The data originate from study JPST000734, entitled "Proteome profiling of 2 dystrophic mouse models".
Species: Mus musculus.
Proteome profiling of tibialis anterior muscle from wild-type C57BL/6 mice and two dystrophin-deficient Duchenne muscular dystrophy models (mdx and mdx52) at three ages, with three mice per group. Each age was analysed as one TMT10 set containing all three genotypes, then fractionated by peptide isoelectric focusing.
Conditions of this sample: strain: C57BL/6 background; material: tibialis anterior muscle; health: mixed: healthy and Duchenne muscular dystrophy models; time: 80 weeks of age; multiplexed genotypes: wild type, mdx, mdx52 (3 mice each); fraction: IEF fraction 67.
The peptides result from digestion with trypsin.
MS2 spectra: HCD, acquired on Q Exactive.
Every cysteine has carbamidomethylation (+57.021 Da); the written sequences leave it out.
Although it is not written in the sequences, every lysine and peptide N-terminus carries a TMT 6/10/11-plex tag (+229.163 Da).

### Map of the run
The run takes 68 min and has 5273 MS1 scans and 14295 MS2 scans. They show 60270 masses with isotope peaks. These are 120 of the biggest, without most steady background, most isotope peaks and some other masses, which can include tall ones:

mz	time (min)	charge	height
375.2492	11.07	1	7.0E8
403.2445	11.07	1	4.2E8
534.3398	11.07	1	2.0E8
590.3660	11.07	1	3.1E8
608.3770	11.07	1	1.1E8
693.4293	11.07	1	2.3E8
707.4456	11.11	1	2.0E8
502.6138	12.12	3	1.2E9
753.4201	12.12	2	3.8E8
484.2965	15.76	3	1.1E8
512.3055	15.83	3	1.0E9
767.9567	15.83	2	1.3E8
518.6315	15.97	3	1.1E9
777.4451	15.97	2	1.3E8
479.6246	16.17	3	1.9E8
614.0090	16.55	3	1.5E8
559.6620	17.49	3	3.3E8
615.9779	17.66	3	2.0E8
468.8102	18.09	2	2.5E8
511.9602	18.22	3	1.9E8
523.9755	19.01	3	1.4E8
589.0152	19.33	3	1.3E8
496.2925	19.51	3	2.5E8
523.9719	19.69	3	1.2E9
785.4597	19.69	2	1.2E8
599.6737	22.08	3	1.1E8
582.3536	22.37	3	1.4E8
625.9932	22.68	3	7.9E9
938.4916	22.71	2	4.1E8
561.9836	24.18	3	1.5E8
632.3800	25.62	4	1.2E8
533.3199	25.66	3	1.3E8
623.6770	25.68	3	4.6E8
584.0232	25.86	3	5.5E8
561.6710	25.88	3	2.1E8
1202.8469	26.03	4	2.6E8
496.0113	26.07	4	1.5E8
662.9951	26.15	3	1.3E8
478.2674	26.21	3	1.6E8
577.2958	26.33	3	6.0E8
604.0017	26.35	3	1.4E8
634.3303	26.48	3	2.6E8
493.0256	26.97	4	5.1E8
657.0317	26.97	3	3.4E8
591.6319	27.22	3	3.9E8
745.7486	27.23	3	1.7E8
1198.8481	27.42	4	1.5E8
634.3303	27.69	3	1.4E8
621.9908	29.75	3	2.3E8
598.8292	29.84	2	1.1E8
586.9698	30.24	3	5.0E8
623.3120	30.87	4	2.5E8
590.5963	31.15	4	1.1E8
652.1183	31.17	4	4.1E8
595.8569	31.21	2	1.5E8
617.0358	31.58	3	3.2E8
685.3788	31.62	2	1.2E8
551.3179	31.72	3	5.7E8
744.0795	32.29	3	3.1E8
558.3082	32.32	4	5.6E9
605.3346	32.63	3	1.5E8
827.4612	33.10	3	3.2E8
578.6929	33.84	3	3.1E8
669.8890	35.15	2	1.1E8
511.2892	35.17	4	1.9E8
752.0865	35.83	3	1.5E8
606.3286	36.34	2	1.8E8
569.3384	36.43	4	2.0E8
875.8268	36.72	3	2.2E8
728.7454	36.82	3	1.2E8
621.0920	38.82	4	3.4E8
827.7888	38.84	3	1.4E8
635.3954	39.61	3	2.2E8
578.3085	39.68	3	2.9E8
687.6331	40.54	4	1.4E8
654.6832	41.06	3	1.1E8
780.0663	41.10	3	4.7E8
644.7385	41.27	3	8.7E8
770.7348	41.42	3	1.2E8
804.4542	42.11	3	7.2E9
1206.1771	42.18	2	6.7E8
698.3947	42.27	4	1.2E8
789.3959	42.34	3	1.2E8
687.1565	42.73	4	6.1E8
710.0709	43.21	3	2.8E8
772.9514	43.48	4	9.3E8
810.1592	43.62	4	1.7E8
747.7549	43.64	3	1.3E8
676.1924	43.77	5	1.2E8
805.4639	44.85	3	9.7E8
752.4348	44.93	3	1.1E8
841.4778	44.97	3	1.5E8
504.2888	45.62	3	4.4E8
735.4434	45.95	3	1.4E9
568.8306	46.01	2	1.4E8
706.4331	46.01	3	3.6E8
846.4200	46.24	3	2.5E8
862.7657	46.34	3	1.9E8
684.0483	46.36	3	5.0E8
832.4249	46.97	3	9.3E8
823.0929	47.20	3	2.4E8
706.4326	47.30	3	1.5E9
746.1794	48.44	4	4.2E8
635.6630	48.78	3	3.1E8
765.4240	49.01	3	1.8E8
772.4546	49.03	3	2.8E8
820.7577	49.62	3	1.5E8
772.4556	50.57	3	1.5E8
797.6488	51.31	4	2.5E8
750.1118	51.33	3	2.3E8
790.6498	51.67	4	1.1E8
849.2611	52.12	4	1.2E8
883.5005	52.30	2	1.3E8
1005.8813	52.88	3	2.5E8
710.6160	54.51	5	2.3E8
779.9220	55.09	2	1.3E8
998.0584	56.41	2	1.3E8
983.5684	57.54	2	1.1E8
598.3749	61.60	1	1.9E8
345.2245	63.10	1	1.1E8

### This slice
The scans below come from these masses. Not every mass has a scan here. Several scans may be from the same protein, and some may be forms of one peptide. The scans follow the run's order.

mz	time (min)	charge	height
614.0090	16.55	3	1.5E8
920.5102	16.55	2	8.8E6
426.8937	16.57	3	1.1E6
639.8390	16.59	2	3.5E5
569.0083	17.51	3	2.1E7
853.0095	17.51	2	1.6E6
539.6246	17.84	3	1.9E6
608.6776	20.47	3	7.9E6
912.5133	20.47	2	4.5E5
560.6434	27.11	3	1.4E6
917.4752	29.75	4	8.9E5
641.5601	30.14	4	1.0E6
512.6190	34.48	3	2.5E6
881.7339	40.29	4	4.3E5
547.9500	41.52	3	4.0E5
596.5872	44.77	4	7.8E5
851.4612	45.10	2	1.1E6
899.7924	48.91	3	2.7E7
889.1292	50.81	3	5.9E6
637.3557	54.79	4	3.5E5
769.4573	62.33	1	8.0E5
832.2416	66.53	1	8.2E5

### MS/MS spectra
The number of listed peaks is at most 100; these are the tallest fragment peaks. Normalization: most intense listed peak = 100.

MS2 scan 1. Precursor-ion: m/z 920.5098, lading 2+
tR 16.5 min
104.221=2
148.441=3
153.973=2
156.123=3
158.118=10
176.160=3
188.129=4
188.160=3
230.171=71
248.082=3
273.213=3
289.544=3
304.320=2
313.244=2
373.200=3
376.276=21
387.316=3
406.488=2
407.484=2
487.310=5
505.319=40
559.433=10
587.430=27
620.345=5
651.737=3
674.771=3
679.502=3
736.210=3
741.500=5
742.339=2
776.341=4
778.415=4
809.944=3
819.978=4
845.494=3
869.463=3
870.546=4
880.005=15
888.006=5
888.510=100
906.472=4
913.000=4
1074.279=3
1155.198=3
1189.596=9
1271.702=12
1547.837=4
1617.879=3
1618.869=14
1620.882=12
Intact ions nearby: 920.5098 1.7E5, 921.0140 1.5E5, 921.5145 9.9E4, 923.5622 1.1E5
Fragment assignments:
  376.276 y1
  505.319 y2
  620.345 y3
  778.415 y5
  906.472 y7
  587.430 b1
  487.310 y2-H2O
  1189.596 y10-CH4SO
  741.500 b3-CH4SO
  870.546 b4-CH4SO
  1271.702 b9-CH4SO
  559.433 a1
  888.510 p-CH4SO++
  230.171 cleaved tag
Match: KAM[+15.9949]EGAGTDEK
How sure: firm

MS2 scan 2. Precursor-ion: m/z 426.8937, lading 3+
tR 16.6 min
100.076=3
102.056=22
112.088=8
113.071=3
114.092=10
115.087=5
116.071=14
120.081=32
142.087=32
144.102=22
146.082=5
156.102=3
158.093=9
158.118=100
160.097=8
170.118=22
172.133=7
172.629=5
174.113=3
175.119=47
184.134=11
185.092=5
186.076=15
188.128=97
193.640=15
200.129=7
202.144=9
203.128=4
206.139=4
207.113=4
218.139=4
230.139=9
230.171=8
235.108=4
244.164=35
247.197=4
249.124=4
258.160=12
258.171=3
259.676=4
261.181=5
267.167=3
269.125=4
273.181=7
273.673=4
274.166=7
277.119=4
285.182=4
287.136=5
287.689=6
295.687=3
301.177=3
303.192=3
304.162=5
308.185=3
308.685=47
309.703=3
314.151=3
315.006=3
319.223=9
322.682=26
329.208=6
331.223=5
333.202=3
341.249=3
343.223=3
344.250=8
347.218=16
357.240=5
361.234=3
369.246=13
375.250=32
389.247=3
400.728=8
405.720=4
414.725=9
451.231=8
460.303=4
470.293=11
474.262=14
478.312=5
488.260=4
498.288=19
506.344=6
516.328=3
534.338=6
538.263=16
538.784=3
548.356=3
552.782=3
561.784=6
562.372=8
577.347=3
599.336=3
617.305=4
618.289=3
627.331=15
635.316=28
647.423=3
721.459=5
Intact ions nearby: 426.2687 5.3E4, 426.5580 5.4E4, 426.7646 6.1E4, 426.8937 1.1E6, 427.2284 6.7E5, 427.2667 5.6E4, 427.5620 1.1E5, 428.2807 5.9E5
Fragment assignments:
  175.119 y1
  304.162 y2
  451.231 y3
  538.263 y4
  635.316 y5
  193.640 b1++
  258.160 b2++
  322.682 b3++
  414.725 b5++
  488.260 b6++
  552.782 b7++
  158.093 y1-NH3
  287.136 y2-NH3
  617.305 y5-H2O
  618.289 y5-NH3
  498.288 b2-NH3
  627.331 b3-NH3
  405.720 b5-H2O++
  102.056 immonium E
  112.088 immonium R-NH3
  120.081 immonium F
  230.171 cleaved tag
Match: REEPSFER
How sure: firm

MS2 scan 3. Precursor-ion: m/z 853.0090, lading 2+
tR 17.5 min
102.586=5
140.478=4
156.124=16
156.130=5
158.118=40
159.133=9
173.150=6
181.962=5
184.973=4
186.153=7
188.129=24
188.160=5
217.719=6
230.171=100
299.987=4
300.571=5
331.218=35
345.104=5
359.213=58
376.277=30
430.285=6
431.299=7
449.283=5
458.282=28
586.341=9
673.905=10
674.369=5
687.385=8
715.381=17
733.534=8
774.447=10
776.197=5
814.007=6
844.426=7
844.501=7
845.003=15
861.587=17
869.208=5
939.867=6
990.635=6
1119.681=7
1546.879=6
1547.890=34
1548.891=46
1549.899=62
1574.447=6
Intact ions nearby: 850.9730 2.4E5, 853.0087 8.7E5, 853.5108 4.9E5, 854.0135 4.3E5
Fragment assignments:
  376.277 y1
  733.534 y2
  861.587 y3
  990.635 y4
  1119.681 y5
  673.905 y7++
  359.213 b1
  458.282 b2
  586.341 b3
  715.381 b4
  844.426 b5
  331.218 a1
  430.285 a2
  687.385 a4
  844.501 p-NH3++
  230.171 cleaved tag
Match: EVQEEQKK
How sure: firm

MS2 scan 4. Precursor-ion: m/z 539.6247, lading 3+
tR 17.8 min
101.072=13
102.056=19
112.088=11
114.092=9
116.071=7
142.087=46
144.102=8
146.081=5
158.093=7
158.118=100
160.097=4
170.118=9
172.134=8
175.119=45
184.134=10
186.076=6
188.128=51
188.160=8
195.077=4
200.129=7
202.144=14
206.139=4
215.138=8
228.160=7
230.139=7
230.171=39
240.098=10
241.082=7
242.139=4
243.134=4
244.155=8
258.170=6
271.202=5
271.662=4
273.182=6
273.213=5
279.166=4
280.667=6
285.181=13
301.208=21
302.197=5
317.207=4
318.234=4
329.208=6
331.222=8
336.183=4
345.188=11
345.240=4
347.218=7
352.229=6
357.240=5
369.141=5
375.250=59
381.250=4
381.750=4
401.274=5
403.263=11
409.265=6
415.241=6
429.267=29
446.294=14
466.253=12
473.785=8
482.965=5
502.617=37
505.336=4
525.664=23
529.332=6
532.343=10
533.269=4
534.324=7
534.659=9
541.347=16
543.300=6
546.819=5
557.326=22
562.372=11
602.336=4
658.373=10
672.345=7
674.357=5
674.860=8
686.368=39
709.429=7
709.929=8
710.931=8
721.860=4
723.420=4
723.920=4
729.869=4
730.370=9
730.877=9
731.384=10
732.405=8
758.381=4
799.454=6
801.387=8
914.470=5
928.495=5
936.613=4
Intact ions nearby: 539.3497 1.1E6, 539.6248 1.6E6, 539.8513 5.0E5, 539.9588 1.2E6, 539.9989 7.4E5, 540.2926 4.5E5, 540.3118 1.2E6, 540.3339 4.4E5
Fragment assignments:
  175.119 y1
  331.222 y2
  280.667 y4++
  345.188 y5++
  466.253 y7++
  301.208 b1
  429.267 b2
  557.326 b3
  686.368 b4
  799.454 b5
  928.495 b6
  158.093 y1-NH3
  415.241 y3-NH3
  543.300 y4-NH3
  271.662 y4-H2O++
  672.345 y5-NH3
  336.183 y5-H2O++
  801.387 y6-NH3
  914.470 y7-NH3
  273.213 a1
  401.274 a2
  529.332 a3
  658.373 a4
  101.072 immonium Q
  102.056 immonium E
  112.088 immonium R-NH3
  230.171 cleaved tag
Match: AQQELEEQTRR
How sure: firm

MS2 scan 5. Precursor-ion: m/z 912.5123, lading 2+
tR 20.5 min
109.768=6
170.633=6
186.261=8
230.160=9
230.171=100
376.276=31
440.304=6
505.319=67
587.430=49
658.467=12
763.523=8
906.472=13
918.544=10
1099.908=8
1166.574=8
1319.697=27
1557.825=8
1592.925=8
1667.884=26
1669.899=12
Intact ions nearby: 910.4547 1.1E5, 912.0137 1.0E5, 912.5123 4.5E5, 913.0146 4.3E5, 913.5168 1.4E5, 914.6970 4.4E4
Compared with scan 1, the neutral mass is about 16.00 Da lighter. The peaks in common include scan 1's b1, y1, y2 and y7.
Fragment assignments:
  376.276 y1
  505.319 y2
  906.472 y7
  587.430 b1
  658.467 b2
  918.544 b4
  1319.697 b9
  230.171 cleaved tag
Match: KAMEGAGTDEK
How sure: firm

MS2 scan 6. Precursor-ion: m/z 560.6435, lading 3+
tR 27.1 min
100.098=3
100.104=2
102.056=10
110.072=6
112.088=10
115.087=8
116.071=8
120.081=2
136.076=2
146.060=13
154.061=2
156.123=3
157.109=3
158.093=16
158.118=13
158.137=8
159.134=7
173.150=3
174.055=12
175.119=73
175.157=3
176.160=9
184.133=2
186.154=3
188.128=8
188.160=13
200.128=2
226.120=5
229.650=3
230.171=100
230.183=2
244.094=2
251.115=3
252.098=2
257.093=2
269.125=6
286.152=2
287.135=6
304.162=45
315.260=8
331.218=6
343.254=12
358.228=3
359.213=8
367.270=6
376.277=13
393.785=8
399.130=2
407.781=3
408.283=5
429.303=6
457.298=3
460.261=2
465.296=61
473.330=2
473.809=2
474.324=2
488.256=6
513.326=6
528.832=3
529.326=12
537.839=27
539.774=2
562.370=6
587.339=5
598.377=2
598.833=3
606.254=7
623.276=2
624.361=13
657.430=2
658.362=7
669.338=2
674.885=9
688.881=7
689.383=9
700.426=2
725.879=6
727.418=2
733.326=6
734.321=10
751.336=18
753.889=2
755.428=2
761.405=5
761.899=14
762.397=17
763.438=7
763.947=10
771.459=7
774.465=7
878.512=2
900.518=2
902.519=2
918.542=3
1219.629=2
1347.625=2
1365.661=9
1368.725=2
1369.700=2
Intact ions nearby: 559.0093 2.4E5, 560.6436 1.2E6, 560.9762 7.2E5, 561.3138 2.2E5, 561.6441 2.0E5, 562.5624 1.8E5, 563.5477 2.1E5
Fragment assignments:
  175.119 y1
  304.162 y2
  623.276 y4
  751.336 y5
  669.338 y8++
  343.254 b1
  457.298 b2
  407.781 b3++
  465.296 b4++
  529.326 b5++
  624.361 b6++
  688.881 b7++
  157.109 y1-H2O
  158.093 y1-NH3
  286.152 y2-H2O
  287.135 y2-NH3
  606.254 y4-NH3
  733.326 y5-H2O
  315.260 a1
  429.303 a2
  587.339 int NKD
  102.056 immonium E
  112.088 immonium R-NH3
  230.171 cleaved tag
  689.383 b7++ 13C
Match: LNKDQW[+3.9949]EER
How sure: good

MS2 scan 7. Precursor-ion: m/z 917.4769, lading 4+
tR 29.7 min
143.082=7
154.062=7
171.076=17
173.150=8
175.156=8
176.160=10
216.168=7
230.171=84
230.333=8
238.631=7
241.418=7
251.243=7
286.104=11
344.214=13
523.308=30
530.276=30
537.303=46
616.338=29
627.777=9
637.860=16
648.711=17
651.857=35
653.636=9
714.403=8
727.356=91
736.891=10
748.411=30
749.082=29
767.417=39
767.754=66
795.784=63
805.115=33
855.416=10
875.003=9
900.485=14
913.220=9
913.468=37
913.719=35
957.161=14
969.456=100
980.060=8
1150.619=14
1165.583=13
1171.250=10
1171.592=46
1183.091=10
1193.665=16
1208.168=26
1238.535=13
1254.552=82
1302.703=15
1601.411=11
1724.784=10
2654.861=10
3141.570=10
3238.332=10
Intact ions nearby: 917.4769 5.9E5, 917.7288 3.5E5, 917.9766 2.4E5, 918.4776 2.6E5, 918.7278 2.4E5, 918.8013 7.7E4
Fragment assignments:
  727.356 y7
  855.416 y9
  969.456 y10
  1254.552 y13
  627.777 y13++
  1183.091 y22++
  344.214 b1
  530.276 b3
  537.303 b6++
  616.338 b8++
  1302.703 b9
  651.857 b9++
  736.891 b11++
  748.411 b16+++
  1150.619 b17++
  767.417 b17+++
  805.115 b18+++
  957.161 b23+++
  913.220 p-NH3++++
  143.082 int P[+15.9949]G-CO
  171.076 int P[+15.9949]G
  286.104 int P[+15.9949]GD
  230.171 cleaved tag
  767.754 b17+++ 13C
  913.468 p-NH3++++ 13C
  913.719 p-NH3++++ 13C2
Match: NGEKGETGAP[+15.9949]GLKGENGLP[+15.9949]GDNGAP[+15.9949]GPMGPR
How sure: speculative
Other candidates: NGEKGETGAP[+15.9949]GLKGENGLP[+15.9949]GDNGAPGPM[+15.9949]GPR - speculative

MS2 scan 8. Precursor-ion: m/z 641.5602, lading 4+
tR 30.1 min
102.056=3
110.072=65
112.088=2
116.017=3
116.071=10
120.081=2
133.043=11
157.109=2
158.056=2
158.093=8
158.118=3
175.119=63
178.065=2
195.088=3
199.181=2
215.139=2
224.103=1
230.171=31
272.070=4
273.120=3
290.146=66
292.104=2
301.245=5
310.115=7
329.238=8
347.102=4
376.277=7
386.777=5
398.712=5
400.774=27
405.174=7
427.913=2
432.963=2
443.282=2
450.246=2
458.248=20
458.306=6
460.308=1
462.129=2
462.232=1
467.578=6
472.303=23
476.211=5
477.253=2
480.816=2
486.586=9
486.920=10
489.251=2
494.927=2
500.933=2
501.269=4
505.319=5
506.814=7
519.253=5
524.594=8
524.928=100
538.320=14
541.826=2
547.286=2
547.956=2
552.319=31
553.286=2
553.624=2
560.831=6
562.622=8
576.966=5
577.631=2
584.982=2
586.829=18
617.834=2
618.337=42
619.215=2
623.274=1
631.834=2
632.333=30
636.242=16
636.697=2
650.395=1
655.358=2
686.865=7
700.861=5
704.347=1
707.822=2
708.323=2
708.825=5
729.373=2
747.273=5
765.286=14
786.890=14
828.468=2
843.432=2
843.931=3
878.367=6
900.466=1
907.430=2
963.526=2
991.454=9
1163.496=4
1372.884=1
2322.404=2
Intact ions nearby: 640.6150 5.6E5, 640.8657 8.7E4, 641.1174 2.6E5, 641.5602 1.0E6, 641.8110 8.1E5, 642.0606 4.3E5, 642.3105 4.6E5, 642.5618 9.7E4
Fragment assignments:
  175.119 y1
  290.146 y2
  405.174 y3
  476.211 y4
  636.242 y5
  765.286 y6
  878.367 y7
  991.454 y8
  1163.496 y10
  329.238 b1
  443.282 b2
  400.774 b3++
  472.303 b4++
  552.319 b5++
  632.333 b6++
  700.861 b7++
  467.578 b7+++
  729.373 b8++
  486.586 b8+++
  786.890 b9++
  524.928 b9+++
  843.432 b10++
  562.622 b10+++
  157.109 y1-H2O
  158.093 y1-NH3
  273.120 y2-NH3
  619.215 y5-NH3
  310.115 y5-NH3++
  747.273 y6-H2O
  301.245 a1
  195.088 int HG
  347.102 int CAD
  462.129 int CADD
  102.056 immonium E
  110.072 immonium H
  112.088 immonium R-NH3
  133.043 immonium C(cam)
  230.171 cleaved tag
  486.920 b8+++ 13C
  843.931 b10++ 13C
Match: VNKE[+14.0157]CCHGDLLECADDR
How sure: good

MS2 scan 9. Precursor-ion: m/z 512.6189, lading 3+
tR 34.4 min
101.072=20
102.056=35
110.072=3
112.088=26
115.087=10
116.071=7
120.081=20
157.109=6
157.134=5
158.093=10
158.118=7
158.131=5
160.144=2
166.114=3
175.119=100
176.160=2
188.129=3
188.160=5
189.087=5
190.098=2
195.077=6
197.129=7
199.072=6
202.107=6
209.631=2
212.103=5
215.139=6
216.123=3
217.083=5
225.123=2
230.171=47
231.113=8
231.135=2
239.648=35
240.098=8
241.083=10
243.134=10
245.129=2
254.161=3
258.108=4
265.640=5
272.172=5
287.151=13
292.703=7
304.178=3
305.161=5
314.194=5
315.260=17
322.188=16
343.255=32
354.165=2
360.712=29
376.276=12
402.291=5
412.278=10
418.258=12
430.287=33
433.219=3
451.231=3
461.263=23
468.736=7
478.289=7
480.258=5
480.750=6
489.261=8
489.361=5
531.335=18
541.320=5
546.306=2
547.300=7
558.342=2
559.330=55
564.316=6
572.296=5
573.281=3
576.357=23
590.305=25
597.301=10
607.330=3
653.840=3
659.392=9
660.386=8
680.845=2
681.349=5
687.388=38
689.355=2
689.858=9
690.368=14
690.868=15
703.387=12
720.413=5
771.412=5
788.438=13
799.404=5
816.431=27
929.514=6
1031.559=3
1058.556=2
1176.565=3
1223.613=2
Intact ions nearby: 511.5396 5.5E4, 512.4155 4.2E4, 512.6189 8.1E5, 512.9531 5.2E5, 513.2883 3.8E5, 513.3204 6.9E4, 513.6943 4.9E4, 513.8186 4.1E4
Fragment assignments:
  175.119 y1
  166.114 y2++
  478.289 y3
  239.648 y3++
  607.330 y4
  720.413 y5
  360.712 y5++
  489.261 y7++
  597.301 y9++
  343.255 b1
  430.287 b2
  559.330 b3
  687.388 b4
  816.431 b5
  929.514 b6
  1058.556 b7
  157.109 y1-H2O
  158.093 y1-NH3
  314.194 y2-NH3
  461.263 y3-NH3
  231.135 y3-NH3++
  590.305 y4-NH3
  703.387 y5-NH3
  480.258 y7-H2O++
  480.750 y7-NH3++
  1176.565 y9-NH3
  412.278 b2-H2O
  541.320 b3-H2O
  799.404 b5-NH3
  315.260 a1
  402.291 a2
  531.335 a3
  659.392 a4
  788.438 a5
  189.087 int SE-CO
  199.072 int SE-H2O
  215.139 int EL-CO
  217.083 int SE
  225.123 int EL-H2O
  240.098 int EQ-H2O
  243.134 int EL
  258.108 int EQ
  304.178 int FR
  433.219 int EFR
  546.306 int LEFR
  101.072 immonium Q
  102.056 immonium E
  112.088 immonium R-NH3
  120.081 immonium F
  230.171 cleaved tag
Match: LSEQELEFRR
How sure: firm

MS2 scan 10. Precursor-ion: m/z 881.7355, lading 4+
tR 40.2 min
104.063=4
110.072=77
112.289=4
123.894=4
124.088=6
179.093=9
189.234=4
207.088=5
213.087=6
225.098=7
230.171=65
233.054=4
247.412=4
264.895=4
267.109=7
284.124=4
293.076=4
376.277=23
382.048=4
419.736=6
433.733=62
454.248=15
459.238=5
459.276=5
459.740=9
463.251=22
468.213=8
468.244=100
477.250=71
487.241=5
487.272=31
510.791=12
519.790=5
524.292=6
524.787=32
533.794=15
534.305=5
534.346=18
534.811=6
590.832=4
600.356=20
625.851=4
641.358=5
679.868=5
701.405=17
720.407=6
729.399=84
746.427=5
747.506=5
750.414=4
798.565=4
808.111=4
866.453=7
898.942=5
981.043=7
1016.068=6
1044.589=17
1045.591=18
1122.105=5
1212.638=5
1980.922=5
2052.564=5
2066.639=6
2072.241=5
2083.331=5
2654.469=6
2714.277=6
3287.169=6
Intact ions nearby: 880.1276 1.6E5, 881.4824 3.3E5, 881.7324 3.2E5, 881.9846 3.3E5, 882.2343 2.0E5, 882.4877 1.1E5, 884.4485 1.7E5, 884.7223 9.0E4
Fragment assignments:
  376.277 y1
  534.346 y3
  720.407 y5
  1044.589 y8
  1016.068 y15++
  1122.105 y17++
  487.272 b3
  600.356 b4
  729.399 b5
  866.453 b6
  433.733 b6++
  477.250 b7++
  533.794 b8++
  468.244 b7-H2O++
  524.787 b8-H2O++
  459.276 a3
  701.405 a5
  207.088 int HS-H2O
  213.087 int PD
  225.098 int HS
  267.109 int EH
  284.124 int PDA
  110.072 immonium H
  230.171 cleaved tag
  1045.591 y8 13C
Match: AGELEHSLLTPDATTQNNKPQVGEGTK picked at isotope +1
How sure: good

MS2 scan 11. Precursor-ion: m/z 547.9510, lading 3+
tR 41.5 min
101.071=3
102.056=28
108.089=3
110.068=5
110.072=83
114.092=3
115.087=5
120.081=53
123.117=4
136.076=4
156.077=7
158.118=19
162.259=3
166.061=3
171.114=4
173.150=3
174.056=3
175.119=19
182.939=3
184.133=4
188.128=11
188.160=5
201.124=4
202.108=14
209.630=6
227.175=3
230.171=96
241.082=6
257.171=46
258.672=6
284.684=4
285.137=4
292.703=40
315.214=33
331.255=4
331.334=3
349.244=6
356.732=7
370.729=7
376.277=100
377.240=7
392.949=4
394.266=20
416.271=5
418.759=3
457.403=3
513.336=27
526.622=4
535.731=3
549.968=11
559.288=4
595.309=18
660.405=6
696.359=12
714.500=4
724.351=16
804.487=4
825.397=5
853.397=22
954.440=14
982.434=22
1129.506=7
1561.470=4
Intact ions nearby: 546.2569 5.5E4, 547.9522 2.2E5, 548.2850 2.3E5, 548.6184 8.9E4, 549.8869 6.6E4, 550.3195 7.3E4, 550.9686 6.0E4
Fragment assignments:
  376.277 y1
  513.336 y2
  257.171 y2++
  660.405 y3
  377.240 b1
  595.309 b2
  724.351 b3
  853.397 b4
  982.434 b5
  1129.506 b6
  349.244 a1
  696.359 a3
  825.397 a4
  954.440 a5
  285.137 int FH
  102.056 immonium E
  110.072 immonium H
  120.081 immonium F
  230.171 cleaved tag
Match: FW[+31.9898]EEEFHK
How sure: good

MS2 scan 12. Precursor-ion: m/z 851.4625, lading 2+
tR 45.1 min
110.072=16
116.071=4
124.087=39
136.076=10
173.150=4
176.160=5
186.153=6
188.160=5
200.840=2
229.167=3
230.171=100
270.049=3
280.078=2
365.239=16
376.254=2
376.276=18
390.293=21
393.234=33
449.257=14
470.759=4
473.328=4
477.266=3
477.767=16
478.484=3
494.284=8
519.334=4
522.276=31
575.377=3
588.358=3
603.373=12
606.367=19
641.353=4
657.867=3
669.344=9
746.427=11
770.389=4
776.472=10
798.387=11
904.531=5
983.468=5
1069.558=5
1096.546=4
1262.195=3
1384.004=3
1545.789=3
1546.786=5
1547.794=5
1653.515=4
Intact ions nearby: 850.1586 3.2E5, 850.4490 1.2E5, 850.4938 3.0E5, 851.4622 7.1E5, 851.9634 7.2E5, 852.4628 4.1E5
Fragment assignments:
  376.276 y1
  519.334 y2
  606.367 y3
  776.472 y5
  904.531 y6
  393.234 b1
  522.276 b2
  669.344 b3
  798.387 b4
  983.468 b6
  1096.546 b7
  588.358 y3-H2O
  365.239 a1
  494.284 a2
  641.353 a3
  770.389 a4
  136.076 immonium Y
  230.171 cleaved tag
Match: YEFEQGLSE[+14.0157]K
How sure: good

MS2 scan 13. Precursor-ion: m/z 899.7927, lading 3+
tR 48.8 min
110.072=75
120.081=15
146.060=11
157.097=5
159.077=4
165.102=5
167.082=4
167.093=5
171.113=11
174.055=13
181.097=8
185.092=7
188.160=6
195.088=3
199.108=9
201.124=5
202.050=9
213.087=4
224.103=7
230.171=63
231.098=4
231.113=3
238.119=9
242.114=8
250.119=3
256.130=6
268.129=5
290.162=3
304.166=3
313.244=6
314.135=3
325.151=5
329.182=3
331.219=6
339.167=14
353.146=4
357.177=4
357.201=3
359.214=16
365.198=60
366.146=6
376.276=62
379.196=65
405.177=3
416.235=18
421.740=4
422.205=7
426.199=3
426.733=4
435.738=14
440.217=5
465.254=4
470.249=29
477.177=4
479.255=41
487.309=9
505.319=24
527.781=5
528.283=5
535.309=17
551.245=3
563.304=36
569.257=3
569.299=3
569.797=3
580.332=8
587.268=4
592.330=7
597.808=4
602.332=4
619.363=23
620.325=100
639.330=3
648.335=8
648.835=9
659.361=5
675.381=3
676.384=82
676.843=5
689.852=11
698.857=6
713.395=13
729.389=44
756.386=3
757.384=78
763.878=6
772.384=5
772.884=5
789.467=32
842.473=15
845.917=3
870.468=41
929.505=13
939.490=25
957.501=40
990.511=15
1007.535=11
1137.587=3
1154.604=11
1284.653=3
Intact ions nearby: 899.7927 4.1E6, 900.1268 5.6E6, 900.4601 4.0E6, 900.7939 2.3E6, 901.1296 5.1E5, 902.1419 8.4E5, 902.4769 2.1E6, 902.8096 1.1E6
Fragment assignments:
  376.276 y1
  505.319 y2
  619.363 y3
  676.384 y4
  789.467 y5
  1007.535 y6
  1154.604 y7
  359.214 b1
  416.235 b2
  563.304 b3
  620.325 b4
  757.384 b5
  379.196 b5++
  870.468 b6
  435.738 b6++
  957.501 b7
  479.255 b7++
  527.781 b8++
  772.384 b13++
  845.917 b14++
  487.309 y2-H2O
  602.332 y3-NH3
  659.361 y4-NH3
  990.511 y6-NH3
  426.733 b6-H2O++
  939.490 b7-H2O
  470.249 b7-H2O++
  1137.587 b9-H2O
  569.299 b9-H2O++
  597.808 b10-H2O++
  648.335 b11-H2O++
  698.857 b12-H2O++
  331.219 a1
  535.309 a3
  592.330 a4
  729.389 a5
  842.473 a6
  929.505 a7
  157.097 int SP-CO
  159.077 int TG
  167.082 int SP-H2O
  167.093 int GH-CO
  171.113 int LG
  181.097 int PT-H2O
  185.092 int SP
  195.088 int GH
  199.108 int PT
  201.124 int LS
  213.087 int TE-H2O
  231.098 int TE
  238.119 int PTG-H2O
  256.130 int PTG
  357.177 int PTGT
  366.146 int FW[+31.9898]
  587.268 int PTGTTE
  110.072 immonium H
  120.081 immonium F
  230.171 cleaved tag
  528.283 b8++ 13C
  569.797 b9-H2O++ 13C
  648.835 b11-H2O++ 13C
  772.884 b13++ 13C
Match: EGFGHLSPTGTTEFW[+31.9898]LGNEK
How sure: good

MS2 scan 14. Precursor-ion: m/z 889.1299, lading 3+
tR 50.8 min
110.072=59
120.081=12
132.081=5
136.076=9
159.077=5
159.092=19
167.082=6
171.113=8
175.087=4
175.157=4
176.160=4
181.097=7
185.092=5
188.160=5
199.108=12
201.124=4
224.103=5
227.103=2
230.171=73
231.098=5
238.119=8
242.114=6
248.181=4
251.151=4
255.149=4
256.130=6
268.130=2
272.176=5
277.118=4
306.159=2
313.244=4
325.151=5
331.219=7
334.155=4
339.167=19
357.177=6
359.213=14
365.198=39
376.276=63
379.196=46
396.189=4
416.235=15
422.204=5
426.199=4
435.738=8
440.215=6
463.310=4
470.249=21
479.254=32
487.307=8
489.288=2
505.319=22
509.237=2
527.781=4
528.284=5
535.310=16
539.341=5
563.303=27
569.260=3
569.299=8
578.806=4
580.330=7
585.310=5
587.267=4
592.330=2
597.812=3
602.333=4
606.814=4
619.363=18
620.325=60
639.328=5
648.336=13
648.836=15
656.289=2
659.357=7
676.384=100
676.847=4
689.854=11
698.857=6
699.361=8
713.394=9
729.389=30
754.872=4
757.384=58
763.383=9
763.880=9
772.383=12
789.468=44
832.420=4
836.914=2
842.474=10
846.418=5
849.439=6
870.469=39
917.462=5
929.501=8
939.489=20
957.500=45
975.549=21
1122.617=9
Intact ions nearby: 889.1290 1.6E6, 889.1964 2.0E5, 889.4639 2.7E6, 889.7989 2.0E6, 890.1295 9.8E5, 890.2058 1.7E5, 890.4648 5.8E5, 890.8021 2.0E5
Against scan 13, the neutral mass is about 31.99 Da lighter. Shared peaks include scan 13's b7++, b8++, b13++, y1, y2, y3, y4 and y5. Shifted by that mass: scan 13's y6 to 975.549, y7 to 1122.617.
Fragment assignments:
  376.276 y1
  505.319 y2
  619.363 y3
  676.384 y4
  789.468 y5
  975.549 y6
  1122.617 y7
  359.213 b1
  416.235 b2
  563.303 b3
  620.325 b4
  757.384 b5
  379.196 b5++
  870.469 b6
  435.738 b6++
  957.500 b7
  479.254 b7++
  527.781 b8++
  606.814 b10++
  772.383 b13++
  487.307 y2-H2O
  602.333 y3-NH3
  659.357 y4-NH3
  939.489 b7-H2O
  470.249 b7-H2O++
  569.299 b9-H2O++
  597.812 b10-H2O++
  648.336 b11-H2O++
  698.857 b12-H2O++
  763.383 b13-H2O++
  836.914 b14-H2O++
  331.219 a1
  535.310 a3
  592.330 a4
  729.389 a5
  842.474 a6
  929.501 a7
  159.077 int TG
  167.082 int SP-H2O
  171.113 int LG
  181.097 int PT-H2O
  185.092 int SP
  199.108 int PT
  201.124 int LS
  231.098 int TE
  238.119 int PTG-H2O
  251.151 int HL
  256.130 int PTG
  277.118 int EF
  306.159 int FW-CO
  334.155 int FW
  357.177 int PTGT
  587.267 int PTGTTE
  110.072 immonium H
  120.081 immonium F
  159.092 immonium W
  230.171 cleaved tag
  528.284 b8++ 13C
  648.836 b11-H2O++ 13C
  699.361 b12-H2O++ 13C
  763.880 b13-H2O++ 13C
Match: EGFGHLSPTGTTEFWLGNEK
How sure: firm

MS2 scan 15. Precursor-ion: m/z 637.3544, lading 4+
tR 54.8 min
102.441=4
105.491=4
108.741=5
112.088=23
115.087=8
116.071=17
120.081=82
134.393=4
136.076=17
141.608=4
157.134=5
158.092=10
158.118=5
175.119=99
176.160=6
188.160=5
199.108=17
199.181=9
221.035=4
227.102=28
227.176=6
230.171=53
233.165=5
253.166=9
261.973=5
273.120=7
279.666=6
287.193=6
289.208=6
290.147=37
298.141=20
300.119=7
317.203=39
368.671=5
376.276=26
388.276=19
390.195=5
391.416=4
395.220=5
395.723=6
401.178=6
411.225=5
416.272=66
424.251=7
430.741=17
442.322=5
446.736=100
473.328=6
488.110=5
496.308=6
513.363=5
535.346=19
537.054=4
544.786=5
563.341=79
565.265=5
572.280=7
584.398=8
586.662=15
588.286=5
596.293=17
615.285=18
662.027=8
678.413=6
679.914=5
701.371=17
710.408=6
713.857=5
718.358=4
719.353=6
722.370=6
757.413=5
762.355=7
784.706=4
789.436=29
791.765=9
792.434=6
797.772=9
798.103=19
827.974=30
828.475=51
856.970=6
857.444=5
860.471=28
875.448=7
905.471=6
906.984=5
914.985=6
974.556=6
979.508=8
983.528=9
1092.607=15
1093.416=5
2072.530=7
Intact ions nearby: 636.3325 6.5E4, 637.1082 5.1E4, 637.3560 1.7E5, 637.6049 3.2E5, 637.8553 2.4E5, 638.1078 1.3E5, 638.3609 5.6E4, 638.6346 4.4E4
Fragment assignments:
  175.119 y1
  290.147 y2
  390.195 y6++
  446.736 y7++
  596.293 y10++
  586.662 y15+++
  662.027 y17+++
  317.203 b1
  416.272 b2
  563.341 b3
  789.436 b5
  860.471 b6
  678.413 b10++
  827.974 b13++
  158.092 y1-NH3
  273.120 y2-NH3
  401.178 y3-H2O
  615.285 y5-NH3
  762.355 y6-NH3
  722.370 y12-NH3++
  983.528 y17-H2O++
  289.208 a1
  388.276 a2
  535.346 a3
  199.108 int PE-CO
  199.181 int II-CO
  227.102 int PE
  227.176 int II
  298.141 int PEA
  300.119 int PSD
  411.225 int PEAI
  112.088 immonium R-NH3
  120.081 immonium F
  230.171 cleaved tag
  828.475 b13++ 13C
Match: SVFPEAIIIRPSDIFGREDR
How sure: firm

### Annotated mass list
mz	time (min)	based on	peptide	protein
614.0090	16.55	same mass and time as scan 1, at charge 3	KAM[+15.9949]EGAGTDEK	Anxa6
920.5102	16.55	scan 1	KAM[+15.9949]EGAGTDEK	Anxa6
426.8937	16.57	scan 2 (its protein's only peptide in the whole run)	REEPSFER	Sltm (rests on one peptide)
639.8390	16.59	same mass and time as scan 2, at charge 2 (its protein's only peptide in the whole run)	REEPSFER	Sltm (rests on one peptide)
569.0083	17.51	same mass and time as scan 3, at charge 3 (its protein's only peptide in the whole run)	EVQEEQKK	Nqo1 (rests on one peptide)
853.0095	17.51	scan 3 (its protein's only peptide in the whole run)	EVQEEQKK	Nqo1 (rests on one peptide)
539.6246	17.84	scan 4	AQQELEEQTRR	Msn
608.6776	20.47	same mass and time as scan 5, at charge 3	KAMEGAGTDEK	Anxa6
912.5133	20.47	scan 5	KAMEGAGTDEK	Anxa6
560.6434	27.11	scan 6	LNKDQW[+3.9949]EER	Msn
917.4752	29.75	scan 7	NGEKGETGAP[+15.9949]GLKGENGLP[+15.9949]GDNGAP[+15.9949]GPMGPR (only a guess)	Col3a1, if the peptide is right
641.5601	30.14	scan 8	VNKE[+14.0157]CCHGDLLECADDR	Alb
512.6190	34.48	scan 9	LSEQELEFRR	Immt
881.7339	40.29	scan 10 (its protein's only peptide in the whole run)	AGELEHSLLTPDATTQNNKPQVGEGTK picked at isotope +1	Akap13 (rests on one peptide)
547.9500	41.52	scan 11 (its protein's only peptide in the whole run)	FW[+31.9898]EEEFHK	Cars1 (rests on one peptide)
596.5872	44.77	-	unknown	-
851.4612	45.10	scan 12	YEFEQGLSE[+14.0157]K	Immt
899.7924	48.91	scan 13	EGFGHLSPTGTTEFW[+31.9898]LGNEK	Fgg
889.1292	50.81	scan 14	EGFGHLSPTGTTEFWLGNEK	Fgg
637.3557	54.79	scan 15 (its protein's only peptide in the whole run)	SVFPEAIIIRPSDIFGREDR	Ndufa9 (rests on one peptide)
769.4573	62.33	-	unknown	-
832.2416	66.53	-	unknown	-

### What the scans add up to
- Scans 4 and 6: 2 peptides of Moesin (Msn, P26041). These scans cover residues 163-171 and 361-371 of its 577 residues.
- Scans 9 and 12: 2 peptides of MICOS complex subunit Mic60 (Immt, Q8CAQ8). These scans cover residues 506-525 of its 757 residues.